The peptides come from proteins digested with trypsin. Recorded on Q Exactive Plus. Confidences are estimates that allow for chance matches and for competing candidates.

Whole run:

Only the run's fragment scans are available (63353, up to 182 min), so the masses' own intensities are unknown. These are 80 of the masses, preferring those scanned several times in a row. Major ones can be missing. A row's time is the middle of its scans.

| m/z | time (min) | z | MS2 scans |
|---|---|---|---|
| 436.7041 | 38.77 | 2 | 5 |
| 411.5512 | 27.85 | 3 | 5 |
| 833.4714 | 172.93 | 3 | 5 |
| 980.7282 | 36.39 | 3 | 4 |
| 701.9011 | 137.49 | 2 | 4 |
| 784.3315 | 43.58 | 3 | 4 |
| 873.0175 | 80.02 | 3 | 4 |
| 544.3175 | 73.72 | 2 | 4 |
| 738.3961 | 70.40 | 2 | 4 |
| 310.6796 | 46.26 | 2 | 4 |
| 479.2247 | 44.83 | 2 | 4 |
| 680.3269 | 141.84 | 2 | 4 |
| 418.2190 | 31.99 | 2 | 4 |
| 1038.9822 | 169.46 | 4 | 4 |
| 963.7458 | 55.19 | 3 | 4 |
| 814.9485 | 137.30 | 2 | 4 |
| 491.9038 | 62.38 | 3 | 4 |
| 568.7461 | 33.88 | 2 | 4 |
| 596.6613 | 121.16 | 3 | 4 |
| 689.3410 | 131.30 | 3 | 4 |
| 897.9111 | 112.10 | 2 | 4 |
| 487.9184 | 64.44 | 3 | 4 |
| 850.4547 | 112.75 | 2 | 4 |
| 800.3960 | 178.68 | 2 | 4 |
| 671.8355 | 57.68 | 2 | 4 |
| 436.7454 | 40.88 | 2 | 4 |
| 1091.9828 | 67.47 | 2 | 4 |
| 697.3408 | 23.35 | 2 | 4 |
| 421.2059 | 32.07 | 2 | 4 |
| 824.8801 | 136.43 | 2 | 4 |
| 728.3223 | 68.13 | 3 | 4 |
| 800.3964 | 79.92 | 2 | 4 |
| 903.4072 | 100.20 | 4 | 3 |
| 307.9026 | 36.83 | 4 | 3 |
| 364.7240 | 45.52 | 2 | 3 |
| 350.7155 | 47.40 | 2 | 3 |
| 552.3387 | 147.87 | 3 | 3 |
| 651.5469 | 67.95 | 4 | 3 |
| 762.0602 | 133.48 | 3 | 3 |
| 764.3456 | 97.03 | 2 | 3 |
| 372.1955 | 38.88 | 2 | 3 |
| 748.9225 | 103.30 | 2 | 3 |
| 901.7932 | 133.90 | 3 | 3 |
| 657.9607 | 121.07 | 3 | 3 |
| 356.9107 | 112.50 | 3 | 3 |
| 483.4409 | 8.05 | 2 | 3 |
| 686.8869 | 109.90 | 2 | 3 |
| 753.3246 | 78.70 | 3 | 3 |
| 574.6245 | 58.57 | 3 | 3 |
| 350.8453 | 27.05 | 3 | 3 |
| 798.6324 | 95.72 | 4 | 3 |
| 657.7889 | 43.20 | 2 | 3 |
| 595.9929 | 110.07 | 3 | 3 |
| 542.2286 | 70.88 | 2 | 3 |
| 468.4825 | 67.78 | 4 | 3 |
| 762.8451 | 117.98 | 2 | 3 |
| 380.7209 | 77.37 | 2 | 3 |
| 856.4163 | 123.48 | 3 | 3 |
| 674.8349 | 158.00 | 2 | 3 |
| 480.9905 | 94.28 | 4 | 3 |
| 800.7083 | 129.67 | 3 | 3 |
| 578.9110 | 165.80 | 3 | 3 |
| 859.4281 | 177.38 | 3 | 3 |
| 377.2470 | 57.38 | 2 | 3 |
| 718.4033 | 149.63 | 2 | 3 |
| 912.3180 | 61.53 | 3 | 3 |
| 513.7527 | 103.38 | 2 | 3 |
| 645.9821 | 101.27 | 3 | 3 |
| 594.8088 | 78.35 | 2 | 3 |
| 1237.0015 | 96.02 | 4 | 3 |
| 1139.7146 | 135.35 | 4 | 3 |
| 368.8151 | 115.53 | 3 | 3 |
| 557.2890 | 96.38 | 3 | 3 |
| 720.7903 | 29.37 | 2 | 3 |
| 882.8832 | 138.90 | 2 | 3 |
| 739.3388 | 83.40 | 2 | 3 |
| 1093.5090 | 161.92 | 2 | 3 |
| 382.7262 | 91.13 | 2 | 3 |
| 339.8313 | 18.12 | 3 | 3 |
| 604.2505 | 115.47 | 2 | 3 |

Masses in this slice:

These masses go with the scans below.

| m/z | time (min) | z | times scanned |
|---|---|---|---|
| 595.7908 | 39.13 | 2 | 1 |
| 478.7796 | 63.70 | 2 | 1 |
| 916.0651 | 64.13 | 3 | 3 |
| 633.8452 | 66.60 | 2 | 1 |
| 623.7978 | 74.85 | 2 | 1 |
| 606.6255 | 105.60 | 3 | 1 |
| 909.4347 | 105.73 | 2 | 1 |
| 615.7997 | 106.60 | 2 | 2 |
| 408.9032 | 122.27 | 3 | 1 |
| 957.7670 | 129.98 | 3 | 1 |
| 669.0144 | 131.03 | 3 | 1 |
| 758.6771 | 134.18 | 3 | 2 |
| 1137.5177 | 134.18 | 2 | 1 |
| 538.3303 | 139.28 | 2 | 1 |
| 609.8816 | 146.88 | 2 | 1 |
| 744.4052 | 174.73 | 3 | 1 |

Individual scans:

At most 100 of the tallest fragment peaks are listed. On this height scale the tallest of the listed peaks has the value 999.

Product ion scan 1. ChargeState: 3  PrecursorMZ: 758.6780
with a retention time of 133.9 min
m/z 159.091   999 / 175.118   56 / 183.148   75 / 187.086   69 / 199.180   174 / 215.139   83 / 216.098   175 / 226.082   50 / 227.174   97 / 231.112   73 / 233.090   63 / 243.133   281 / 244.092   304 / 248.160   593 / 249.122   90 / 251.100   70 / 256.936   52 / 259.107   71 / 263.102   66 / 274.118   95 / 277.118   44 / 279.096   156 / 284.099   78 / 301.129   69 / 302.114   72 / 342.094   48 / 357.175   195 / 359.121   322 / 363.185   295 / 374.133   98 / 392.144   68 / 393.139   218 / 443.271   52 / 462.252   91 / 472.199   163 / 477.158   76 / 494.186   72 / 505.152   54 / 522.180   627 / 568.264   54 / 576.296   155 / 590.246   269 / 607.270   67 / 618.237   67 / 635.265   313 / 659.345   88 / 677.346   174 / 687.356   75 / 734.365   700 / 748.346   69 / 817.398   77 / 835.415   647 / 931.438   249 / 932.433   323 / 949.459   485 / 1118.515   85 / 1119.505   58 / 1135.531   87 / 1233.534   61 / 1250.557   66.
Peak labels:
  248.160 y2
  363.185 y3
  462.252 y4
  576.296 y5
  677.346 y6
  734.365 y7
  835.415 y8
  949.459 y9
  1135.531 y10
  568.264 y10++
  1250.557 y11
  279.096 b2
  393.139 b3
  522.180 b4
  635.265 b5
  748.346 b6
  817.398 y8-H2O
  931.438 y9-H2O
  932.433 y9-NH3
  1118.515 y10-NH3
  1233.534 y11-NH3
  505.152 b4-NH3
  618.237 b5-NH3
  251.100 a2
  494.186 a4
  607.270 a5
  199.180 II-CO internal
  215.139 EI-CO internal
  216.098 NT internal
  226.082 NE-H2O internal
  227.174 II internal
  243.133 EI internal
  244.092 NE internal
  249.122 EF-CO internal
  259.107 EF-H2O internal
  263.102 FD internal
  274.118 DW-CO internal
  277.118 EF internal
  301.129 WN internal
  302.114 DW internal
  357.175 NEI internal
  359.121 DNE internal
  374.133 EFD-H2O internal
  392.144 EFD internal
  472.199 DNEI internal
  159.091 imm. W
Candidates, best first:
  YDNEIIEFDWNTGTNVDTK (confidence 99%)

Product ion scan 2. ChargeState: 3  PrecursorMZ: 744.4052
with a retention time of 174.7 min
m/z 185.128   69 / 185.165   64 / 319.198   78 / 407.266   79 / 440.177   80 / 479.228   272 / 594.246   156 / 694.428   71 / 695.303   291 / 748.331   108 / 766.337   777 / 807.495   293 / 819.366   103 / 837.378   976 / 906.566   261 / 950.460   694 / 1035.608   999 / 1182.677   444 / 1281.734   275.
Peak labels:
  319.198 y3
  479.228 y4
  695.303 y6
  766.337 y7
  837.378 y8
  950.460 y9
  407.266 b4
  807.495 b8
  906.566 b9
  1035.608 b10
  1182.677 b11
  1281.734 b12
  748.331 y7-H2O
  819.366 y8-H2O
  185.128 IA internal
Candidates, best first:
  VPLPVSTLVEFVIAATDC[Carbamidomethyl]TAK (confidence 99%)

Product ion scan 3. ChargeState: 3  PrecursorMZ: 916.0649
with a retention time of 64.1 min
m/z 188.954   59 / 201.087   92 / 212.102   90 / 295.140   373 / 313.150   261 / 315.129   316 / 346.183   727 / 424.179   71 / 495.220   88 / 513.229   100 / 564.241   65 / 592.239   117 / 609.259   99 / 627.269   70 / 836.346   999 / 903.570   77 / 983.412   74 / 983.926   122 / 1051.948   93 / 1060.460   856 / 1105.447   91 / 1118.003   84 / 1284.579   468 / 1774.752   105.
Peak labels:
  346.183 y3
  836.346 y9
  1105.447 y12
  1060.460 y22++
  201.087 b2
  315.129 b3
  513.229 b5
  627.269 b6
  1051.948 y22-NH3++
  495.220 b5-H2O
  609.259 b6-H2O
  212.102 NP internal
  295.140 NPT-H2O internal
  313.150 NPT internal
Candidates, best first:
  AENPTNPGPGGSGYWRPGN[Deamidated]SGSGSDGNR (confidence 90%)

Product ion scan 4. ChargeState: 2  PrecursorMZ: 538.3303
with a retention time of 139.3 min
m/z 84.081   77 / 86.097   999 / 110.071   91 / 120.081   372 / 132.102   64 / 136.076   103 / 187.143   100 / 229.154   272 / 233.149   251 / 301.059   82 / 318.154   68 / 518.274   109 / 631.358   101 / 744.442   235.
Peak labels:
  132.102 y1
  233.149 y2
  518.274 b4
  631.358 b5
  744.442 b6
  86.097 imm. L/I
  120.081 imm. F
Candidates, best first:
  WLFALLVTL (confidence 99%)

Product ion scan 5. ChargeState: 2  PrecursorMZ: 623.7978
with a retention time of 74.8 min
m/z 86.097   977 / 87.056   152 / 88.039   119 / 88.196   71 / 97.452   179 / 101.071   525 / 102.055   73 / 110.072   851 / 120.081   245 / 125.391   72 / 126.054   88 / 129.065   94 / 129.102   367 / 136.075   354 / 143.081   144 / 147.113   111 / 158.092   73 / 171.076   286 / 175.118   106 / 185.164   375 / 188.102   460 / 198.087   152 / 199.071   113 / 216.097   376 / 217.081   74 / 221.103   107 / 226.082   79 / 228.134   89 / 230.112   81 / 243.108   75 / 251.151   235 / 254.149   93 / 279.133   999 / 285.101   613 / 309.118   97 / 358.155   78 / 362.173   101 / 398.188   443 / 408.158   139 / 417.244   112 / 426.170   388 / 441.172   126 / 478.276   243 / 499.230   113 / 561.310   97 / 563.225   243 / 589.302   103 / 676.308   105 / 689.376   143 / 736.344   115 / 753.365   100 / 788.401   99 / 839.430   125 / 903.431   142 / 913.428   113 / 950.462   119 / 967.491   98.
Peak labels:
  279.133 y2
  426.170 y3
  563.225 y4
  676.308 y5
  903.431 y7
  216.097 b2
  408.158 y3-H2O
  499.230 y4-CH4SO
  967.491 y8-CH4SO
  198.087 b2-H2O
  199.071 b2-NH3
  441.172 b4-NH3
  87.056 a1
  188.102 a2
  228.134 NL internal
  230.112 TQ internal
  243.108 QN internal
  251.151 LH internal
  285.101 HM[Oxidation] internal
  478.276 NLLH internal
  86.097 imm. L/I
  101.071 imm. Q
  110.072 imm. H
  136.075 imm. Y
Candidates, best first:
  NTQNLLHM[Oxidation]PY (confidence 95%)

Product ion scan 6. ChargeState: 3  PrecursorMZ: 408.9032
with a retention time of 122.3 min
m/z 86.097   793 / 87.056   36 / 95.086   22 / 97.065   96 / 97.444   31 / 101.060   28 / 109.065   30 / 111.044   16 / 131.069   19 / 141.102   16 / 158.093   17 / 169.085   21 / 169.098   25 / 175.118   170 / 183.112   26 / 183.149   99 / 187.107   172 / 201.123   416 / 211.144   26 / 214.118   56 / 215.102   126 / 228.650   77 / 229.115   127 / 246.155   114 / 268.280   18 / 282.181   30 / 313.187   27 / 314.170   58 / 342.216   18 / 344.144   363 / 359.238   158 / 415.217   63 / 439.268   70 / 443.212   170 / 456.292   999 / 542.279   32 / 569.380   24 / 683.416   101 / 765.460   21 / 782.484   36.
Peak labels:
  175.118 y1
  246.155 y2
  359.238 y3
  456.292 y4
  228.650 y4++
  569.380 y5
  683.416 y6
  342.216 y6++
  782.484 y7
  229.115 b2
  344.144 b3
  443.212 b4
  542.279 b5
  158.093 y1-NH3
  439.268 y4-NH3
  765.460 y7-NH3
  201.123 a2
  415.217 a4
  183.149 IP-CO internal
  187.107 DV-CO internal
  211.144 IP internal
  214.118 VN internal
  215.102 DV internal
  282.181 PLA internal
  313.187 VVN internal
  314.170 DVV internal
  86.097 imm. L/I
  87.056 imm. N
Candidates, best first:
  DLDVVNIPLAR (confidence 99%)

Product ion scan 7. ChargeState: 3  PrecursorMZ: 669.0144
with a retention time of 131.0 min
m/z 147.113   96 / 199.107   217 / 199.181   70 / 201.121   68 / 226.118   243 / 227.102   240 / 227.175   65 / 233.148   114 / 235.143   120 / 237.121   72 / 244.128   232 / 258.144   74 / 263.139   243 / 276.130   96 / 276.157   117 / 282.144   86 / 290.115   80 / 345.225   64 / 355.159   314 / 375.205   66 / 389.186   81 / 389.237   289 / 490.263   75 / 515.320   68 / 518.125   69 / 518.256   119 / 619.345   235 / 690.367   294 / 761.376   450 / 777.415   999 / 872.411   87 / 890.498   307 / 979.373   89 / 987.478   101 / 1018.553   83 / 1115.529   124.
Peak labels:
  147.113 y1
  276.157 y2
  389.237 y3
  619.345 y5
  777.415 y7
  890.498 y8
  1018.553 y9
  244.128 b2
  761.376 b7
  987.478 b9
  1115.529 b10
  258.144 y2-H2O
  226.118 b2-H2O
  227.102 b2-NH3
  263.139 b5-H2O++
  199.107 PT internal
  201.121 IS internal
  290.115 SAM internal
  355.159 PEQ internal
  389.186 SAMV internal
  518.256 PTTFA internal
Candidates, best first:
  DKPTTFAPEQISAMVLEK (confidence 99%)

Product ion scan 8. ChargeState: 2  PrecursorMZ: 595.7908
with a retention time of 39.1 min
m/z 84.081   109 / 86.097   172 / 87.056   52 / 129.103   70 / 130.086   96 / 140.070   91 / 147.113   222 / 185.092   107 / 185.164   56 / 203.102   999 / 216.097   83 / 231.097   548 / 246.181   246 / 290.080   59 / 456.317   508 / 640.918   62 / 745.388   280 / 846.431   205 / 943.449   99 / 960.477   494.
Peak labels:
  147.113 y1
  246.181 y2
  456.317 y4
  745.388 y6
  846.431 y7
  960.477 y8
  231.097 b2
  129.103 y1-H2O
  130.086 y1-NH3
  943.449 y8-NH3
  203.102 a2
  216.097 NT internal
  290.080 C[Carbamidomethyl]E internal
  84.081 imm. K-NH3
  86.097 imm. L/I
  87.056 imm. N
Candidates, best first:
  TENTC[Carbamidomethyl]EPIVK (confidence 99%)

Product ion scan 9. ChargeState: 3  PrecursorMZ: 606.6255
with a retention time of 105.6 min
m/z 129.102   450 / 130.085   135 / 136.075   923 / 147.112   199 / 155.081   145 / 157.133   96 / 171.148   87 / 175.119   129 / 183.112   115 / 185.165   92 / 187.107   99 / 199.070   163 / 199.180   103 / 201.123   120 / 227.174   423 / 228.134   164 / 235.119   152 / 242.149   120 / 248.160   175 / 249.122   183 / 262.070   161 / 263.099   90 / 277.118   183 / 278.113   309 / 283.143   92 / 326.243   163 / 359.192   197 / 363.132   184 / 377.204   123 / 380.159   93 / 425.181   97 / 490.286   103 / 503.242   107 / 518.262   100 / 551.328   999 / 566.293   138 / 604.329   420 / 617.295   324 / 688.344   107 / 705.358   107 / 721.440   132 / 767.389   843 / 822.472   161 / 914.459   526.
Peak labels:
  147.112 y1
  248.160 y2
  377.204 y3
  490.286 y4
  604.329 y5
  767.389 y6
  914.459 y7
  617.295 b6
  129.102 y1-H2O
  130.085 y1-NH3
  359.192 y3-H2O
  157.133 a2
  228.134 NI internal
  242.149 VAA internal
  249.122 EF-CO internal
  277.118 EF internal
  278.113 YN internal
  425.181 FYN internal
  136.075 imm. Y
Candidates, best first:
  IAM[Oxidation]DVAASEFYNIETK (confidence 99%)

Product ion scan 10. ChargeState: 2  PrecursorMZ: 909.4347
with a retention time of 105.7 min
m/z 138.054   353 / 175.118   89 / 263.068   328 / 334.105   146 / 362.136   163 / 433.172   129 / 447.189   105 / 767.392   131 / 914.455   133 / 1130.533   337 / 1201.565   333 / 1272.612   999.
Peak labels:
  767.392 y6
  914.455 y7
  1130.533 y9
  1201.565 y10
  1272.612 y11
  447.189 b4
  263.068 M[Oxidation]D internal
  334.105 AM[Oxidation]D internal
  362.136 M[Oxidation]DV internal
  433.172 AM[Oxidation]DV internal
Candidates, best first:
  IAM[Oxidation]DVAASEFYNIETK (confidence 90%)

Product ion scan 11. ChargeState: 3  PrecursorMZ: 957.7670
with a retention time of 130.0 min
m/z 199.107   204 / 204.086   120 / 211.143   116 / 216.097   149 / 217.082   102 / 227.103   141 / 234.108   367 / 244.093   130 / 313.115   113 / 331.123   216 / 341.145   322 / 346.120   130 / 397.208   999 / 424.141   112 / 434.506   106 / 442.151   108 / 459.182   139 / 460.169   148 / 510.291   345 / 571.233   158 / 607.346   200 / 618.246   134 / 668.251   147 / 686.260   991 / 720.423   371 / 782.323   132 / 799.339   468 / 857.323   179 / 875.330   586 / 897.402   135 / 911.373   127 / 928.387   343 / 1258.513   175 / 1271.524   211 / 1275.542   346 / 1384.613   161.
Peak labels:
  234.108 y2
  1275.542 y11
  618.246 b6
  875.330 b8
  1271.524 b12
  1384.613 b13
  216.097 y2-H2O
  217.082 y2-NH3
  331.123 y3-NH3
  459.182 y4-H2O
  460.169 y4-NH3
  1258.513 y11-NH3
  857.323 b8-H2O
  341.145 PEN internal
  346.120 SEE internal
  397.208 PALD internal
  510.291 PALDL internal
  571.233 PENTE internal
  607.346 PALDLP internal
  686.260 PENTED internal
Candidates, best first:
  ASEESNEQPALDLPIPENTEDIENTN selected as M+2 (confidence 60%)

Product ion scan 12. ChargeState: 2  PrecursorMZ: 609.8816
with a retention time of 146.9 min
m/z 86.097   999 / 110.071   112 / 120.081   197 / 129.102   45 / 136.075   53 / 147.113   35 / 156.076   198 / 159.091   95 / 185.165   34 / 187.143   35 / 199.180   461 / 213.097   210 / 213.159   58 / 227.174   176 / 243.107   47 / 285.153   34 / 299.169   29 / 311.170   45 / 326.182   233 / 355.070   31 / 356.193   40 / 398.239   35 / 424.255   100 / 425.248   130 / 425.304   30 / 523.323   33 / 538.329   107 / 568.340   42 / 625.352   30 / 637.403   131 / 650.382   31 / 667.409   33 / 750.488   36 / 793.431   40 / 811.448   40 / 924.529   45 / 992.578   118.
Peak labels:
  156.076 y1
  213.097 y2
  326.182 y3
  425.248 y4
  538.329 y5
  637.403 y6
  750.488 y7
  992.578 y10
  227.174 b2
  398.239 b4
  199.180 a2
  185.165 IV-CO internal
  213.159 IV internal
  243.107 GNA internal
  285.153 LGN internal
  299.169 NAI internal
  356.193 LGNA internal
  86.097 imm. L/I
  110.071 imm. H
Candidates, best first:
  LLGNAIVIVLGH (confidence 99%)

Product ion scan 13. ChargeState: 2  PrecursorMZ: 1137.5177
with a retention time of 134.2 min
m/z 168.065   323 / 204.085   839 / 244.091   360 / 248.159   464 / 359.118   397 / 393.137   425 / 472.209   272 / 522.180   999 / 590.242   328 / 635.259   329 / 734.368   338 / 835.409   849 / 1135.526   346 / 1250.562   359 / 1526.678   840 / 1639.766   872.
Same neutral mass as scan 1, in a different charge state and at about the same time. Shared peaks include that scan's b3, b4, b5, y2, y7, y8, y10 and y11.
Peak labels:
  248.159 y2
  734.368 y7
  835.409 y8
  1135.526 y10
  1250.562 y11
  1526.678 y13
  1639.766 y14
  393.137 b3
  522.180 b4
  635.259 b5
  244.091 NE internal
  359.118 DNE internal
Candidates, best first:
  YDNEIIEFDWNTGTNVDTK (confidence 99%)

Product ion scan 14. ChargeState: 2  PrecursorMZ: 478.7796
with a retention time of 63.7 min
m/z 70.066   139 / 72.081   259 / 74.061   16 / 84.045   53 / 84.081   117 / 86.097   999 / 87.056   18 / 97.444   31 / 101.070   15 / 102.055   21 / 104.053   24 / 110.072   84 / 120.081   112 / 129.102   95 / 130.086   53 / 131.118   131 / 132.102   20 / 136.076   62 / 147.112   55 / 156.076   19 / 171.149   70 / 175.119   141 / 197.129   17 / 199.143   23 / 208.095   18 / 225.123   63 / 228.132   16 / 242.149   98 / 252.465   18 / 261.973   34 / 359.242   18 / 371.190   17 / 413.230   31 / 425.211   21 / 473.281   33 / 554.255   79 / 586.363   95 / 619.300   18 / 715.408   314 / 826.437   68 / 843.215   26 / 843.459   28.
Peak labels:
  175.119 y1
  359.242 y3
  473.281 y4
  586.363 y5
  715.408 y6
  843.459 y7
  242.149 b2
  371.190 b3
  826.437 y7-NH3
  413.230 y7-H2O++
  225.123 b2-NH3
  228.132 LN internal
  84.045 imm. E-H2O
  86.097 imm. L/I
  87.056 imm. N
  101.070 imm. Q
  102.055 imm. E
Candidates, best first:
  LQELNAIR (confidence 99%)

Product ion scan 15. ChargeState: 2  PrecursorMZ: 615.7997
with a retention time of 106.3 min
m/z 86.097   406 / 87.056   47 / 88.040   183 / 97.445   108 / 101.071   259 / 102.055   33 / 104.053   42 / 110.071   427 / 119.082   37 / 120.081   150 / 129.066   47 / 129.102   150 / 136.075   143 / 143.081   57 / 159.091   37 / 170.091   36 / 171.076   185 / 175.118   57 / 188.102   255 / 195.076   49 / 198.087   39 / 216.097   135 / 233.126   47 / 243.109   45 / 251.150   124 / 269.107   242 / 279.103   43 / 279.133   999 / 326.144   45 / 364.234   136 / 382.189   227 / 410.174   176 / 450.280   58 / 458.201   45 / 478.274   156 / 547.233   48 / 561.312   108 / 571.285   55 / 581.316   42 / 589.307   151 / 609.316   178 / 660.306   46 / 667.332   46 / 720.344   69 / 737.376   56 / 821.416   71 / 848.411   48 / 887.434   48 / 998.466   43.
Compared with scan 5, this peptide measures about 16.00 Da lighter. Recurring here: scan 5's b2 and y2. Moved by the same mass: scan 5's y3 to 410.174, y4 to 547.233, y5 to 660.306, y7 to 887.434.
Peak labels:
  279.133 y2
  410.174 y3
  547.233 y4
  660.306 y5
  887.434 y7
  216.097 b2
  458.201 b4
  571.285 b5
  821.416 b7
  998.466 y8-NH3
  198.087 b2-H2O
  326.144 b3-H2O
  667.332 b6-NH3
  87.056 a1
  188.102 a2
  243.109 QN internal
  251.150 LH internal
  269.107 HM internal
  364.234 LLH internal
  382.189 LHM internal
  478.274 NLLH internal
  86.097 imm. L/I
  101.071 imm. Q
  104.053 imm. M
  110.071 imm. H
  136.075 imm. Y
Candidates, best first:
  NTQNLLHMPY (confidence 99%)

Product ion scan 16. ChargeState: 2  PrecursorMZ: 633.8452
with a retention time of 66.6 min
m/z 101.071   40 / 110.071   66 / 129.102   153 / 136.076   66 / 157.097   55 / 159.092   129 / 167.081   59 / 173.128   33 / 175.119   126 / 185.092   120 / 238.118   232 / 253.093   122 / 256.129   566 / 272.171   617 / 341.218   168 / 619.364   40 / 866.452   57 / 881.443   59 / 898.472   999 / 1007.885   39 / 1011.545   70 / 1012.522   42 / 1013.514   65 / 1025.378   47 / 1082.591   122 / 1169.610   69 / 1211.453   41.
Peak labels:
  175.119 y1
  898.472 y7
  1011.545 y8
  1082.591 y9
  185.092 b2
  256.129 b3
  881.443 y7-NH3
  167.081 b2-H2O
  238.118 b3-H2O
  157.097 a2
  101.071 imm. Q
Candidates, best first:
  PSALPQLQEQR (confidence 99%)

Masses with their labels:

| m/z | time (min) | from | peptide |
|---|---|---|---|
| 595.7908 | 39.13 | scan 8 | TENTC[Carbamidomethyl]EPIVK |
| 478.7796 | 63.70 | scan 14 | LQELNAIR |
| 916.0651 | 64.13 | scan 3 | AENPTNPGPGGSGYWRPGN[Deamidated]SGSGSDGNR |
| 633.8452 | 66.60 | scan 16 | PSALPQLQEQR |
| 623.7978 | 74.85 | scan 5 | NTQNLLHM[Oxidation]PY |
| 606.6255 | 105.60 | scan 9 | IAM[Oxidation]DVAASEFYNIETK |
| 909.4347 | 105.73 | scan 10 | IAM[Oxidation]DVAASEFYNIETK |
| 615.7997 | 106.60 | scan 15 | NTQNLLHMPY |
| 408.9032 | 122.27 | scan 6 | DLDVVNIPLAR |
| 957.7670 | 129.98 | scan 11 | ASEESNEQPALDLPIPENTEDIENTN selected as M+2 (uncertain) |
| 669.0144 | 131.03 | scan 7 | DKPTTFAPEQISAMVLEK |
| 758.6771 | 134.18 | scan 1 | YDNEIIEFDWNTGTNVDTK |
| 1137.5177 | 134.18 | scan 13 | YDNEIIEFDWNTGTNVDTK |
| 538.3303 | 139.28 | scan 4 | WLFALLVTL |
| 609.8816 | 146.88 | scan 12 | LLGNAIVIVLGH |
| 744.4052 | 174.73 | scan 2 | VPLPVSTLVEFVIAATDC[Carbamidomethyl]TAK |